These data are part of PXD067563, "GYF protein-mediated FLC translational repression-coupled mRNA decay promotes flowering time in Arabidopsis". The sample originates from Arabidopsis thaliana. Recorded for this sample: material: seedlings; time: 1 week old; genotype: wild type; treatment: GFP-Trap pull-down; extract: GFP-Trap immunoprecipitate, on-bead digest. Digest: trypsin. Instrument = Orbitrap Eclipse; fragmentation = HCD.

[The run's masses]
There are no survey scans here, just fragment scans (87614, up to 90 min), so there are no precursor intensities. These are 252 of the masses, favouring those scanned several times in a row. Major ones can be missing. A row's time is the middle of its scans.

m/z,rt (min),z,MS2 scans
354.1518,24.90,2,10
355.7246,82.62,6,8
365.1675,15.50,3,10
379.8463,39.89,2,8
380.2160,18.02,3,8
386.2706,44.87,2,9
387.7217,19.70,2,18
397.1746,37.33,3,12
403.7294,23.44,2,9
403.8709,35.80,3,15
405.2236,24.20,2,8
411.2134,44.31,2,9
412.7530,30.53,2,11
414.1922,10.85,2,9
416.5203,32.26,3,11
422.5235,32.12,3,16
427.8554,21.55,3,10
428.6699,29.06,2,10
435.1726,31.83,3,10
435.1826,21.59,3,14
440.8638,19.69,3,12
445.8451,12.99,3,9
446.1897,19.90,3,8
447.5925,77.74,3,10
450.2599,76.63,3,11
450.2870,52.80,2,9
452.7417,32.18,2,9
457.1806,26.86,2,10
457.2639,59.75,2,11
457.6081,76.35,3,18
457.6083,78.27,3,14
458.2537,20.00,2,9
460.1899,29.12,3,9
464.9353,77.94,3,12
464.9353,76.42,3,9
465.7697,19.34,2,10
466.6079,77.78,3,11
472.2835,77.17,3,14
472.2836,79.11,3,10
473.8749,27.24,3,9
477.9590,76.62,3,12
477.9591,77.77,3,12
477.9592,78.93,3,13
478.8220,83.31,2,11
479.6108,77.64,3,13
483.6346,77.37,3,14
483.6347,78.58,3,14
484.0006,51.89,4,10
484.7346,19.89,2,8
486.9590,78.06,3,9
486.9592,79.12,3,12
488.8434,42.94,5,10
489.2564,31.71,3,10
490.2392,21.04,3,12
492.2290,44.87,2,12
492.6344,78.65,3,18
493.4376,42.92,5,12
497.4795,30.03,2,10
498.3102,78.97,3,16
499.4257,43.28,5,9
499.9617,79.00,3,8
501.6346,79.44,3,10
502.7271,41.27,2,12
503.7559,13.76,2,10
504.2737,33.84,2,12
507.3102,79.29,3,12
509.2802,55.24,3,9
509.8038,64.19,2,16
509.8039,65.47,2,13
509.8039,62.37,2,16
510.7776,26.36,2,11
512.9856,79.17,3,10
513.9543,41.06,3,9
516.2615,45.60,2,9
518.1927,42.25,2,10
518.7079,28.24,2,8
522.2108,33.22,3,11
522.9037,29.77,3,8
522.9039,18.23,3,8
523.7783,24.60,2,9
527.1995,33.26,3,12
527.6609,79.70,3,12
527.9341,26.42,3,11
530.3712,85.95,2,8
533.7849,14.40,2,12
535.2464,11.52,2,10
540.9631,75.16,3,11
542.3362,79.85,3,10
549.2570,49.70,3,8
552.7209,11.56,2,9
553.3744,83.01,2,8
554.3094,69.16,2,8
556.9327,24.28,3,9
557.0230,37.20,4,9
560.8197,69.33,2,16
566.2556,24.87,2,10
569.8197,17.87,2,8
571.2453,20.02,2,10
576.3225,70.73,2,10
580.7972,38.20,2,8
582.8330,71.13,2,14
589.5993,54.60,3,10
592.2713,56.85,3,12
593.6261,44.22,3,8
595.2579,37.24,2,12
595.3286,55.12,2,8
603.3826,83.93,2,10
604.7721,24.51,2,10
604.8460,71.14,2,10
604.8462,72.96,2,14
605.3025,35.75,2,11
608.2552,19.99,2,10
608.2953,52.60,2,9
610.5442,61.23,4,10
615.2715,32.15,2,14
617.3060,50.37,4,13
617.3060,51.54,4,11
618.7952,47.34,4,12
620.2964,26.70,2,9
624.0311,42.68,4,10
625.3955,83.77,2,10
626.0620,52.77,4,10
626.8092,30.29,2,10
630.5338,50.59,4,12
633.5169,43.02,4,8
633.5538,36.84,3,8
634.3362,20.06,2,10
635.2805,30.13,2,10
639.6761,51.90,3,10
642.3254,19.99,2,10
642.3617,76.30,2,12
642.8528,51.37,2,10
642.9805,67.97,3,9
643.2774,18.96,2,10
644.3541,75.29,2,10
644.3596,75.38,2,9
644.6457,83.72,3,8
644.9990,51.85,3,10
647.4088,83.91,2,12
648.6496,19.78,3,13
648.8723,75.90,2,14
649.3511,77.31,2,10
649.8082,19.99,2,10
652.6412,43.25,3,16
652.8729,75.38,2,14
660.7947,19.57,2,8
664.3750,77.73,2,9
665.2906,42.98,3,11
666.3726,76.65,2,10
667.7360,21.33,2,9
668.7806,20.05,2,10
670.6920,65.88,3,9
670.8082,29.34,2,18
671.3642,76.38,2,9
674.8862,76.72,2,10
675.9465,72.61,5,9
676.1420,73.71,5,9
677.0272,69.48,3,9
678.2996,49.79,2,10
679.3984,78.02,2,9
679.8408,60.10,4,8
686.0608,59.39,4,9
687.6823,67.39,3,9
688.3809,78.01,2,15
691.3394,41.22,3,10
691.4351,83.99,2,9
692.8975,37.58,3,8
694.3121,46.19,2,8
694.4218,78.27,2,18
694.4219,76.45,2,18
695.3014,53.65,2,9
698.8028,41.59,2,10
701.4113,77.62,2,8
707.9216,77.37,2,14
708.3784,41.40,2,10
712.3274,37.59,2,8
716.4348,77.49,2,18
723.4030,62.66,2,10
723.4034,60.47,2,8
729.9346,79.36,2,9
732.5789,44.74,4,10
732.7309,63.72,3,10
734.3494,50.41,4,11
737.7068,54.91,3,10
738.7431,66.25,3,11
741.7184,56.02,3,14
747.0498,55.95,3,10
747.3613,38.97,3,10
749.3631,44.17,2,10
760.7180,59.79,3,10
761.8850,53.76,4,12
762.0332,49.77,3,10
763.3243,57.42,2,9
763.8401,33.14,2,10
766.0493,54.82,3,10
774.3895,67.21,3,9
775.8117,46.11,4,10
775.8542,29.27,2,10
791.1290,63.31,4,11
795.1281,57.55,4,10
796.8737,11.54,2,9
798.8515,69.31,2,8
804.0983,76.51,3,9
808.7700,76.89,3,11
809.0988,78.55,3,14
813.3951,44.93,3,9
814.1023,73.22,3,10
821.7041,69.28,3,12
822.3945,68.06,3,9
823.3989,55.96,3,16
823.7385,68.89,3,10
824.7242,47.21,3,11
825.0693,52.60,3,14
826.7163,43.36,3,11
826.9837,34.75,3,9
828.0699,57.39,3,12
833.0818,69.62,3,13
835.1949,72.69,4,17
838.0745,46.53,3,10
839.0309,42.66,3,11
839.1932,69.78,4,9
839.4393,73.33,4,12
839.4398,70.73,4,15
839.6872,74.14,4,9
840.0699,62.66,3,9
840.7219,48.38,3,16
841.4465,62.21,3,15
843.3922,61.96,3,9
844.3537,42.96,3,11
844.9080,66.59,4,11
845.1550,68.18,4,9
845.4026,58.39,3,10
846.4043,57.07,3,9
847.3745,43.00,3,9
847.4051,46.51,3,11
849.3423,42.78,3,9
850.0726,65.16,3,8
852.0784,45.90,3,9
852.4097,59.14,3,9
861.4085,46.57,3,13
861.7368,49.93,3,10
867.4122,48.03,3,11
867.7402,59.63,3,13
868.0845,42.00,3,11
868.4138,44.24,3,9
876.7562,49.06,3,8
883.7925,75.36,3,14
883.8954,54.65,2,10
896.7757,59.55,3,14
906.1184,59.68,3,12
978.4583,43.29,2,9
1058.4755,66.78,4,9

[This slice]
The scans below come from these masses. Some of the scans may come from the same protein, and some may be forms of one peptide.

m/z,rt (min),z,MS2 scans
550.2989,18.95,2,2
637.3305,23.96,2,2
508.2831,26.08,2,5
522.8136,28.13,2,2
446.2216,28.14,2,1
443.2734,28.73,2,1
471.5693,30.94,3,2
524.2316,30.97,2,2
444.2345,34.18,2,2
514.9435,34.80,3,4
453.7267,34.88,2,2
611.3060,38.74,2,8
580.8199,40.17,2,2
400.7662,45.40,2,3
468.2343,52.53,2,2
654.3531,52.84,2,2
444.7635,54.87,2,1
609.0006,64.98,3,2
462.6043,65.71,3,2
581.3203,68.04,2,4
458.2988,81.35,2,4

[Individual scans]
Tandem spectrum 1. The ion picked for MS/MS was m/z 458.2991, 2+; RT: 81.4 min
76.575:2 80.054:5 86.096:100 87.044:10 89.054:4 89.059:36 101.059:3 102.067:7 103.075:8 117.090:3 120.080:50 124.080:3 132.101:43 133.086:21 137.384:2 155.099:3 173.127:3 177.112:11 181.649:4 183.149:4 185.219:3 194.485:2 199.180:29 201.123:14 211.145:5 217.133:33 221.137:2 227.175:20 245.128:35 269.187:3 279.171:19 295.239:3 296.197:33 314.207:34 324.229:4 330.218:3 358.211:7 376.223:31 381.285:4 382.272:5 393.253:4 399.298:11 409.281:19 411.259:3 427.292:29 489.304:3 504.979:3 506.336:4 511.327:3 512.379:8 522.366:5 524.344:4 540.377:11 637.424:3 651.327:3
Fragment assignments: 86.10: immonium L/I, 120.08: immonium F, 132.10: y(1), 173.13: internal LS-CO, 183.15: internal LP-CO, 199.18: a(2), 201.12: internal LS, 211.15: internal LP, 217.13: internal PF-CO, 227.18: b(2), 245.13: internal PF, 279.17: y(2), 296.20: b(3)-H2O, 314.21: b(3), 324.23: internal LLP, 358.21: y(3)-H2O, 376.22: y(3), 399.30: a(4), 409.28: b(4)-H2O, 411.26: internal SLLP, 427.29: b(4), 489.30: y(4), 512.38: a(5), 522.37: b(5)-H2O, 540.38: b(5), 637.42: b(6)
Best candidate: ILSLLPFL, firm
From: Small ribosomal subunit protein bS18c (rps18, P56807)

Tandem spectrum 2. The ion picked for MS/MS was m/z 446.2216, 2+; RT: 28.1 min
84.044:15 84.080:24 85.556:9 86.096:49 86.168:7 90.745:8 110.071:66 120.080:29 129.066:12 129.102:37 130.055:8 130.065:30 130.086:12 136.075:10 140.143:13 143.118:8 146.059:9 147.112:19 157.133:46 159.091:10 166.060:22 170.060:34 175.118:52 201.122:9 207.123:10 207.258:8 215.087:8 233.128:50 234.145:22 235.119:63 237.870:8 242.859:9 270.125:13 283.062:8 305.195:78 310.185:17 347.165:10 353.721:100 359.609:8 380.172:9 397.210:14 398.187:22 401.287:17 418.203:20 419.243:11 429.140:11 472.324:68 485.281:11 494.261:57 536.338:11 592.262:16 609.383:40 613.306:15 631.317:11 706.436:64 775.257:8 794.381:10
Fragment assignments: 84.08: immonium K-NH3, 110.07: immonium H, 129.10: y(1)-H2O, 130.09: y(1)-NH3, 136.08: immonium Y, 147.11: y(1), 233.13: a(2), 234.15: y(2), 380.17: b(3)-H2O, 397.21: y(3), 398.19: b(3), 494.26: y(4), 613.31: y(5)-H2O, 631.32: y(5), 794.38: y(6)
Best candidate: PYHPYSK, firm
From: RING-type E3 ubiquitin transferase (AT9943_LOCUS12894, A0A7G2ERR4)

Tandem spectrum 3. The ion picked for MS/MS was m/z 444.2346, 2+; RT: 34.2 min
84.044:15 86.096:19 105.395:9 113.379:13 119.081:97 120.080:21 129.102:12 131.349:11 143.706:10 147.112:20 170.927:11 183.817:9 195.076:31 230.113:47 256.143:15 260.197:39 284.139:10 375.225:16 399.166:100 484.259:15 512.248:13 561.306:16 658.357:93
Fragment assignments: 84.04: immonium Q-NH3, 86.10: immonium L/I, 129.10: y(1)-H2O, 147.11: y(1), 230.11: b(2), 260.20: y(2), 375.23: y(3), 399.17: internal PWD, 512.25: internal PWDI, 561.31: y(4), 658.36: y(5)
Best candidate: TQPWDIK, firm
From: Large ribosomal subunit protein cL38 (PSRP6, Q9FKP0)

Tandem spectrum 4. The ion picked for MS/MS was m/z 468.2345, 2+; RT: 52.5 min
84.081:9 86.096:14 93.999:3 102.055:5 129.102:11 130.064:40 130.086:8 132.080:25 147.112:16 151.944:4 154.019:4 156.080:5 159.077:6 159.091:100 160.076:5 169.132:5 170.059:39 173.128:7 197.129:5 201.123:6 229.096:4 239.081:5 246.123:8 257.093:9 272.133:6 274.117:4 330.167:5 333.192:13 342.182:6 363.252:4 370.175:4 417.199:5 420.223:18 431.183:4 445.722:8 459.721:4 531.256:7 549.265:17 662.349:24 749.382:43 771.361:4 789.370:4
Fragment assignments: 84.08: immonium K-NH3, 86.10: immonium L/I, 102.06: immonium E, 129.10: y(1)-H2O, 130.09: y(1)-NH3, 147.11: y(1), 159.09: immonium W, 173.13: internal SL-CO, 201.12: internal SL, 246.12: a(2), 274.12: b(2), 330.17: internal SLE, 333.19: y(2), 417.20: internal SLES, 420.22: y(3), 459.72: precursor-NH3++, 531.26: y(4)-H2O, 549.27: y(4), 662.35: y(5), 749.38: y(6)
Best candidate: WSLESWK, firm
From: Phospho-2-dehydro-3-deoxyheptonate aldolase 2, chloroplastic (DHS2, Q00218)

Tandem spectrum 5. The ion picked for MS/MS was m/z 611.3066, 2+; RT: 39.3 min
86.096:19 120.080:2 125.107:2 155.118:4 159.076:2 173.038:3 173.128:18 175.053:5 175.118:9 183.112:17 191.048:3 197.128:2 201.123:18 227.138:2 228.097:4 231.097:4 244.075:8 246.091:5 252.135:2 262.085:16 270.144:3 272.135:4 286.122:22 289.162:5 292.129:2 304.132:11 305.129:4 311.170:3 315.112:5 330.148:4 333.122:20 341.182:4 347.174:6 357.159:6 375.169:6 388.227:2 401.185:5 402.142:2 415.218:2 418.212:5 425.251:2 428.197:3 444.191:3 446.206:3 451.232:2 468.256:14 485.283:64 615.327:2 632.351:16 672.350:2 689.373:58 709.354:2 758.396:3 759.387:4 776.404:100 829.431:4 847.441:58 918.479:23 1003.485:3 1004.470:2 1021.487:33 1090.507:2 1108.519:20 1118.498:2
Fragment assignments: 86.10: immonium L/I, 159.08: internal AS, 175.12: y(1), 183.11: b(2)-CH4SO, 272.14: y(2)-NH3, 289.16: y(2), 311.17: b(3)-CH4SO, 347.17: a(3), 357.16: b(3)-H2O, 375.17: b(3), 415.22: y(7)-H2O++, 418.21: a(4), 428.20: b(4)-H2O, 446.21: b(4), 485.28: y(4)-H2O, 672.35: y(5)-NH3, 689.37: y(5), 758.40: y(6)-H2O, 776.40: y(6), 829.43: y(7)-H2O, 847.44: y(7)
Best candidate: M[Oxidation]VQASWTLNR, fair

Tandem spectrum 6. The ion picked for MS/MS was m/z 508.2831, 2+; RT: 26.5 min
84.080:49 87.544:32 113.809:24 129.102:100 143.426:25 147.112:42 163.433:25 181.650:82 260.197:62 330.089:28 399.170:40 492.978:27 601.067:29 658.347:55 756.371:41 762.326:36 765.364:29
Relative to scan 3, the neutral mass is about 128.10 Da heavier. Recurring here: scan 3's y(1), y(2) and y(5).
Fragment assignments: 84.08: immonium K-NH3, 129.10: y(1)-H2O, 147.11: y(1), 260.20: y(2), 658.35: y(5), 756.37: b(6)
Best candidate: KTQPWDIK, good
From: Large ribosomal subunit protein cL38 (PSRP6, Q9FKP0)

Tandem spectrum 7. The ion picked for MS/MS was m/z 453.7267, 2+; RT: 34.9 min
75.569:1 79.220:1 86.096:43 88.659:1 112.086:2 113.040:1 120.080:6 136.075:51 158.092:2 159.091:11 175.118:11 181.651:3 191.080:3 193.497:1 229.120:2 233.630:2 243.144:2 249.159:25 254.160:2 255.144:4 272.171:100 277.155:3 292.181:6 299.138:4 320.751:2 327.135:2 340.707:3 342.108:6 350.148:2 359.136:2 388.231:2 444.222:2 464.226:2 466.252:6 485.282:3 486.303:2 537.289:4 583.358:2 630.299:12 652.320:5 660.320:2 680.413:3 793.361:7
Fragment assignments: 86.10: immonium L/I, 112.09: immonium R-NH3, 136.08: immonium Y, 158.09: y(1)-NH3, 159.09: immonium W, 175.12: y(1), 249.16: a(2), 254.16: y(2)-H2O, 255.14: y(2)-NH3, 272.17: y(2), 277.16: b(2), 350.15: internal YW, 359.14: internal WGD, 444.22: y(4), 630.30: y(5), 793.36: y(6)
Best candidate: IYWGDPR, firm
From: hypothetical protein (At3g17020, A0A384KJY5)

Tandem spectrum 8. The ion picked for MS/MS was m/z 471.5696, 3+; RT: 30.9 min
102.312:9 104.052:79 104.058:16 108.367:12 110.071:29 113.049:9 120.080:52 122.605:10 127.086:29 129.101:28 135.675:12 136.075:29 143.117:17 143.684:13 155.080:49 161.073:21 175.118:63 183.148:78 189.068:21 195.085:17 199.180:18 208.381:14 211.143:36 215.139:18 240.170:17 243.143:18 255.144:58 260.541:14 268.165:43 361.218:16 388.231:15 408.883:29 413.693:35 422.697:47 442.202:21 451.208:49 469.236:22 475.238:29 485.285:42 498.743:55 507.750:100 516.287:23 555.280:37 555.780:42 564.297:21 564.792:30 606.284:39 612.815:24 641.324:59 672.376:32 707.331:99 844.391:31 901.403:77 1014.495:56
Fragment assignments: 104.05: immonium M, 110.07: immonium H, 127.09: internal GP-CO, 136.08: immonium Y, 155.08: internal GP, 161.07: a(2), 175.12: y(1), 183.15: internal PI-CO, 189.07: b(2), 195.09: internal GH, 211.14: internal PI, 268.17: internal GPI, 408.88: y(10)+++, 413.69: y(6)-H2O++, 422.70: y(6)++, 442.20: y(7)-H2O++, 451.21: y(7)++, 475.24: y(3), 498.74: y(8)-H2O++, 507.75: y(8)++, 555.28: y(9)-H2O++, 555.78: y(9)-NH3++, 564.30: y(9)++, 606.28: y(4), 612.82: y(10)++, 641.32: y(11)++, 707.33: y(5), 844.39: y(6), 901.40: y(7), 1014.50: y(8)
Best candidate: MGPILGHTMHYR, firm
From: Large ribosomal subunit protein uL23cz/uL23cy (rpl23-A, P61845)

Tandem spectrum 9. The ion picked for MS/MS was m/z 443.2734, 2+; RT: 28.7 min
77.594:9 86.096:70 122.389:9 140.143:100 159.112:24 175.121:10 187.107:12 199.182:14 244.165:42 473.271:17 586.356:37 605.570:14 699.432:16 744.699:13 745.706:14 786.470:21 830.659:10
Fragment assignments: 86.10: immonium L/I, 159.11: a(2), 187.11: b(2), 244.17: y(2), 473.27: y(4), 586.36: y(5), 699.43: y(6), 786.47: y(7)
Best candidate: VSILTQPK, firm
From: D-2-hydroxyglutarate dehydrogenase, mitochondrial (D2HGDH, O23240)

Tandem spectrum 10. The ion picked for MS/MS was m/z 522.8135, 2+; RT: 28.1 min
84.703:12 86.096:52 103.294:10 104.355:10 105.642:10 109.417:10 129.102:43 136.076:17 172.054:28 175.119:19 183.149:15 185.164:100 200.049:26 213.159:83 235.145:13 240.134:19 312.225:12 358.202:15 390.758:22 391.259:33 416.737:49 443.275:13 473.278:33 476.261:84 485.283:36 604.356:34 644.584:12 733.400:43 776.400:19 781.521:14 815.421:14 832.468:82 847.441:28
Fragment assignments: 86.10: immonium L/I, 175.12: y(1), 185.16: a(2), 213.16: b(2), 312.23: b(3), 358.20: y(6)-H2O++, 416.74: y(7)++, 473.28: y(8)++, 476.26: y(4), 604.36: y(5), 733.40: y(6), 832.47: y(7)
Best candidate: VIVEKPFGR, firm
From: Glucose-6-phosphate 1-dehydrogenase 1, chloroplastic (G6PD1, Q43727) (or a close relative)

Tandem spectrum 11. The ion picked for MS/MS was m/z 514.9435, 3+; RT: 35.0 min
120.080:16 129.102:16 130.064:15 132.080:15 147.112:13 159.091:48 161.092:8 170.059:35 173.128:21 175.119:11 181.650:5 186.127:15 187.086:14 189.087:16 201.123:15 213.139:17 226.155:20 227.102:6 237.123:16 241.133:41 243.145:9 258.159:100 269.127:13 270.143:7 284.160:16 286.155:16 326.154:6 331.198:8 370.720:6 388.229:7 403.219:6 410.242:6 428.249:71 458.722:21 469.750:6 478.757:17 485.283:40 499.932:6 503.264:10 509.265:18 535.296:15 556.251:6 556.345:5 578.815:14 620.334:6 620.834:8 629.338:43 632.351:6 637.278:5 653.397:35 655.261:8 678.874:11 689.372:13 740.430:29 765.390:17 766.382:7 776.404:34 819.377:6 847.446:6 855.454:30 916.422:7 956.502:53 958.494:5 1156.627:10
Fragment assignments: 129.10: y(1)-H2O, 147.11: y(1), 159.09: immonium W, 161.09: internal TS-CO, 173.13: internal VT-CO, 189.09: internal TS, 201.12: internal VT, 226.16: internal PK, 258.16: a(2), 286.16: b(2), 331.20: y(3), 370.72: y(7)++, 403.22: internal TSIT, 410.24: y(4)-H2O, 428.25: y(4), 469.75: y(9)-H2O++, 478.76: y(9)++, 509.27: precursor-NH3+++, 535.30: y(10)++, 556.35: y(5), 578.82: y(11)++, 620.33: y(12)-H2O++, 620.83: y(12)-NH3++, 629.34: y(12)++, 653.40: y(6), 678.87: y(13)++, 740.43: y(7), 855.45: y(8), 956.50: y(9), 1156.63: y(11)
Best candidate: WVTSITDSPKPPSK, firm
From: Probable 6-phosphogluconolactonase 2 (PGL2, Q8LG70)

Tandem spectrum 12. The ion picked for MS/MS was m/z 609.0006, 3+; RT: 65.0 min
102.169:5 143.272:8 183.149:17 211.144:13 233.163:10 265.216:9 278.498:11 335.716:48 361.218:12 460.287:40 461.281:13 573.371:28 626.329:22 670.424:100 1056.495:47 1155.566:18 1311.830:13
Fragment assignments: 183.15: internal PL-CO, 211.14: internal PL, 233.16: a(2), 335.72: y(6)++, 361.22: y(3), 460.29: y(4), 573.37: y(5), 626.33: b(5), 670.42: y(6), 1056.50: b(9), 1155.57: b(10)
Best candidate: FIDHILSDDVPLVVSR, good
From: COP9 signalosome complex subunit 4 (CSN4, Q8L5U0)

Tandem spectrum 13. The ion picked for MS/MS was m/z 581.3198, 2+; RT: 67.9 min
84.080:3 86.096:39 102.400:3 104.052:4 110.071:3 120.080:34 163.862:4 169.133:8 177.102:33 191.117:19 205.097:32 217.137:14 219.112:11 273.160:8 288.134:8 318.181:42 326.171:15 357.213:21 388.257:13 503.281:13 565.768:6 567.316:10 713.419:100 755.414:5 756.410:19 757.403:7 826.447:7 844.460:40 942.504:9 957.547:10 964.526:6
Fragment assignments: 84.08: immonium K-NH3, 86.10: immonium L/I, 104.05: immonium M, 120.08: immonium F, 177.10: a(2), 205.10: b(2), 318.18: b(3), 326.17: internal PLD, 357.21: y(7)++, 388.26: y(4), 503.28: y(5), 567.32: internal PLDLGA, 713.42: y(7), 826.45: y(8)-H2O, 844.46: y(8), 957.55: y(9)
Best candidate: GFIMPLDLGAK, firm
From: D-2-hydroxyglutarate dehydrogenase, mitochondrial (D2HGDH, O23240)

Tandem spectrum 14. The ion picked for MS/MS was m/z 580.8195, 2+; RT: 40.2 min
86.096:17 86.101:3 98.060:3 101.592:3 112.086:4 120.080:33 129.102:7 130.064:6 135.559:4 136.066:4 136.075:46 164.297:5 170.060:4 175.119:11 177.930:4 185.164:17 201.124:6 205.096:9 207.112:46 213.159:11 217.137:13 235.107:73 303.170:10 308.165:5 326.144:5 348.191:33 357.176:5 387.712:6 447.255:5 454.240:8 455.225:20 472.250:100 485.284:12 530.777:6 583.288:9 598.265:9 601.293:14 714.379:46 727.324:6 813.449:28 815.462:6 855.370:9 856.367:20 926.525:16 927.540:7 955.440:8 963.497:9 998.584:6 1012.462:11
Fragment assignments: 86.10: immonium L/I, 129.10: y(1)-H2O, 136.08: immonium Y, 185.16: internal LV-CO, 207.11: a(2), 213.16: internal LV, 235.11: b(2), 326.14: internal PNN, 348.19: b(3), 447.26: b(4), 454.24: y(4)-H2O, 455.23: y(4)-NH3, 472.25: y(4), 583.29: y(5)-H2O, 601.29: y(5), 714.38: y(6), 813.45: y(7), 926.53: y(8)
Best candidate: YALVLEPNNK, firm
From: Outer envelope protein 64, chloroplastic (OEP64, Q9LVH5)

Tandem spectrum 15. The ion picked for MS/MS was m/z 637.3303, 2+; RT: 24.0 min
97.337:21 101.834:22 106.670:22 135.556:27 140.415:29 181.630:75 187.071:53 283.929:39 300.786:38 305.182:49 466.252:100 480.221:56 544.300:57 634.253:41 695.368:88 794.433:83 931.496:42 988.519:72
Fragment assignments: 187.07: b(2), 305.18: y(3), 466.25: y(8)++, 480.22: b(5), 544.30: y(10)++, 695.37: y(6), 794.43: y(7), 931.50: y(8), 988.52: y(9)
Best candidate: GEVGHVYNIGTK, firm
From: Trifunctional UDP-glucose 4,6-dehydratase/UDP-4-keto-6-deoxy-D-glucose 3,5-epimerase/UDP-4-keto-L-rhamnose-reductase RHM1 (RHM1, Q9SYM5)

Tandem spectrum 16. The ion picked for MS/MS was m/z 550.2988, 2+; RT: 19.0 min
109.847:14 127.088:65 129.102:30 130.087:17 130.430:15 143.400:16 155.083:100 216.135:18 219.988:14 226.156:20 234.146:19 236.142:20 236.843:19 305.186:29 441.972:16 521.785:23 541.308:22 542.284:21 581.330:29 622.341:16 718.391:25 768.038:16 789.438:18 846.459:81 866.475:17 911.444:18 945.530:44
Fragment assignments: 127.09: a(2), 129.10: y(1)-H2O, 130.09: y(1)-NH3, 155.08: b(2), 216.14: y(2)-H2O, 226.16: a(3), 234.15: y(2), 236.14: b(3)-H2O, 305.19: y(3), 521.79: y(10)++, 541.31: precursor-H2O++, 581.33: y(5), 718.39: y(6), 789.44: y(7), 846.46: y(8), 866.48: b(9), 945.53: y(9)
Best candidate: GPVGAHYLASK, firm
From: Glucose-6-phosphate 1-dehydrogenase 1, chloroplastic (G6PD1, Q43727)

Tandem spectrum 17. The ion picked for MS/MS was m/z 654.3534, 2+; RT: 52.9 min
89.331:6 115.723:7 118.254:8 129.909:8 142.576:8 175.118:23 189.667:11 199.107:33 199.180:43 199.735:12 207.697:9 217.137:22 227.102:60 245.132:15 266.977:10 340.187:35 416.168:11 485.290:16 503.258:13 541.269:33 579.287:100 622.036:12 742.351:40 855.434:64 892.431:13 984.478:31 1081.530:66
Fragment assignments: 175.12: y(1), 199.11: internal PE-CO, 199.18: a(2), 227.10: internal PE, 340.19: internal IPE, 541.27: y(9)++, 579.29: y(5), 742.35: y(6), 855.43: y(7), 984.48: y(8), 1081.53: y(9)
Best candidate: IIPELYPYGSR, firm
From: Glucose-6-phosphate 1-dehydrogenase 1, chloroplastic (G6PD1, Q43727)

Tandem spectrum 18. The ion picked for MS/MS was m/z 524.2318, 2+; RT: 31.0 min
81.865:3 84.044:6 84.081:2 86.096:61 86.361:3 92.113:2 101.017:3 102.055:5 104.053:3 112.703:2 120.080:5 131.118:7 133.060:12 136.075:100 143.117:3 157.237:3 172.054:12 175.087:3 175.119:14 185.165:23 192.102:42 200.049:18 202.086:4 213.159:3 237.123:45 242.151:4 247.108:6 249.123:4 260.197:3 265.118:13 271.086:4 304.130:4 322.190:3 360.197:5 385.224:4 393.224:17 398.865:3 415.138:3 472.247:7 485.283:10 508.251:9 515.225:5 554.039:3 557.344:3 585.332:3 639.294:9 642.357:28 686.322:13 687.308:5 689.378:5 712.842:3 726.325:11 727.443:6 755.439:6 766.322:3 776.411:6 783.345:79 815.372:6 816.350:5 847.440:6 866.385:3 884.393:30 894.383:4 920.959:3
Fragment assignments: 104.05: immonium M, 120.08: immonium F, 136.08: immonium Y, 175.12: y(1), 237.12: a(2), 247.11: b(2)-H2O, 265.12: b(2), 304.13: b(3)-H2O, 322.19: y(2), 393.22: y(3), 508.25: y(4), 515.23: precursor-H2O++, 639.29: y(5), 726.33: y(6), 766.32: y(7)-NH3, 783.35: y(7), 866.39: y(8)-H2O, 884.39: y(8)
Best candidate: YTGSMDAFR, firm
From: Mitochondrial carnitine/acylcarnitine carrier-like protein (BOU, Q93XM7)

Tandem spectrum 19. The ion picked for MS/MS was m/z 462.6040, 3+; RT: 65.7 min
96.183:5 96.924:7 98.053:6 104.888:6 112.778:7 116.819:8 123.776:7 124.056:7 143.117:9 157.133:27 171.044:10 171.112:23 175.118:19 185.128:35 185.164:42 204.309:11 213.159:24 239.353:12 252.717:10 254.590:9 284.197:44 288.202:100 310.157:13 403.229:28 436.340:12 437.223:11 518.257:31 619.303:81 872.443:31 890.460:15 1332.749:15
Fragment assignments: 143.12: internal AV-CO, 157.13: a(2), 171.11: internal AV, 175.12: y(1), 185.13: b(2), 185.16: internal VL-CO, 213.16: internal VL, 284.20: b(3), 288.20: y(2), 310.16: y(5)++, 403.23: y(3), 437.22: y(8)-NH3++, 518.26: y(4), 619.30: y(5), 872.44: y(8)-H2O, 890.46: y(8)
Best candidate: IAVLVGTITDDLR, firm
From: Large ribosomal subunit protein eL18y (RPL18B, P42791) (or a close relative)

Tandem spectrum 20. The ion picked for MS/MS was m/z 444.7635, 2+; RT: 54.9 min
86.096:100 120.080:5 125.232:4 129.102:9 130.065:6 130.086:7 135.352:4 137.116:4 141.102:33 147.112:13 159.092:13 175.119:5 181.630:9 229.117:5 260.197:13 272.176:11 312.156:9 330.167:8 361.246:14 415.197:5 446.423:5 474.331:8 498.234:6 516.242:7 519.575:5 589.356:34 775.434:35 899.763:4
Fragment assignments: 86.10: immonium L/I, 129.10: y(1)-H2O, 130.09: y(1)-NH3, 147.11: y(1), 159.09: immonium W, 229.12: internal DI, 260.20: y(2), 272.18: a(2), 312.16: internal DIT-H2O, 330.17: internal DIT, 361.25: y(3), 415.20: b(3), 474.33: y(4), 516.24: internal WDIT, 589.36: y(5), 775.43: y(6)
Best candidate: IWDITLK, firm
From: Notchless protein homolog (NLE1, Q9FLX9)

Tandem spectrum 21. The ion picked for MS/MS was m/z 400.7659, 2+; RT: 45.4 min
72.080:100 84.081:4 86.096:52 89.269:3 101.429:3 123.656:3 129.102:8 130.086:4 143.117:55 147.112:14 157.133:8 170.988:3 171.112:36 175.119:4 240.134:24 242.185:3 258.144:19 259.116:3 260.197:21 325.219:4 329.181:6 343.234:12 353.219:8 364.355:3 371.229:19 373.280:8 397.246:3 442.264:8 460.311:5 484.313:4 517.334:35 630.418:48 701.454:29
Fragment assignments: 72.08: immonium V, 84.08: immonium K-NH3, 86.10: immonium L/I, 129.10: y(1)-H2O, 130.09: y(1)-NH3, 143.12: a(2), 147.11: y(1), 171.11: b(2), 240.13: internal IGS-H2O, 242.19: y(2)-H2O, 258.14: internal IGS, 260.20: y(2), 329.18: internal AIGS, 371.23: internal IGSL, 373.28: y(3), 460.31: y(4), 517.33: y(5), 630.42: y(6), 701.45: y(7)
Best candidate: VAIGSLLK, firm
From: Outer envelope protein 64, chloroplastic (OEP64, Q9LVH5)

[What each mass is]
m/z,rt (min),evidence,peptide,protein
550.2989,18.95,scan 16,GPVGAHYLASK,G6PD1
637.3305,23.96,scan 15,GEVGHVYNIGTK,RHM1
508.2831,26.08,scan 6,KTQPWDIK,PSRP6
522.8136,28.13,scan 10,VIVEKPFGR,G6PD1 (or a close relative)
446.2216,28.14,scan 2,PYHPYSK,RING-type E3 ubiquitin transferase (A0A7G2ERR4)
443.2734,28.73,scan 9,VSILTQPK,D2HGDH
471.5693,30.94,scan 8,MGPILGHTMHYR,rpl23-A
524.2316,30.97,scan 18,YTGSMDAFR,BOU
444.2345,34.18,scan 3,TQPWDIK,PSRP6
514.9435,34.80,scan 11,WVTSITDSPKPPSK,PGL2
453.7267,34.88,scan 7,IYWGDPR,hypothetical protein (A0A384KJY5)
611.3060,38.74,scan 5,M[Oxidation]VQASWTLNR (uncertain),-
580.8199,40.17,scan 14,YALVLEPNNK,OEP64
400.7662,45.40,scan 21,VAIGSLLK,OEP64
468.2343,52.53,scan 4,WSLESWK,DHS2
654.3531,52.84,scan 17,IIPELYPYGSR,G6PD1
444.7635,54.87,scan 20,IWDITLK,NLE1
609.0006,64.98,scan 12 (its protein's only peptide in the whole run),FIDHILSDDVPLVVSR,CSN4 (rests on one peptide)
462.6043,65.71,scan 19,IAVLVGTITDDLR,RPL18B (or a close relative)
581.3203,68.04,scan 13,GFIMPLDLGAK,D2HGDH
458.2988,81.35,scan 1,ILSLLPFL,rps18

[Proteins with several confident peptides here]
- Scans 3 and 6: 2 peptides of Large ribosomal subunit protein cL38 (PSRP6, Q9FKP0). These scans cover residues 59-66 of its 106 residues.
- Scans 9 and 13: 2 peptides of D-2-hydroxyglutarate dehydrogenase, mitochondrial (D2HGDH, O23240). These scans cover residues 219-229 and 302-309 of its 559 residues.
- Scans 10, 16 and 17: 3 peptides of Glucose-6-phosphate 1-dehydrogenase 1, chloroplastic (G6PD1, Q43727). These scans cover residues 230-238 and 544-565 of its 576 residues. 1 of the peptides could also come from a close relative.
- Scans 14 and 21: 2 peptides of Outer envelope protein 64, chloroplastic (OEP64, Q9LVH5). These scans cover residues 361-368 and 567-576 of its 589 residues.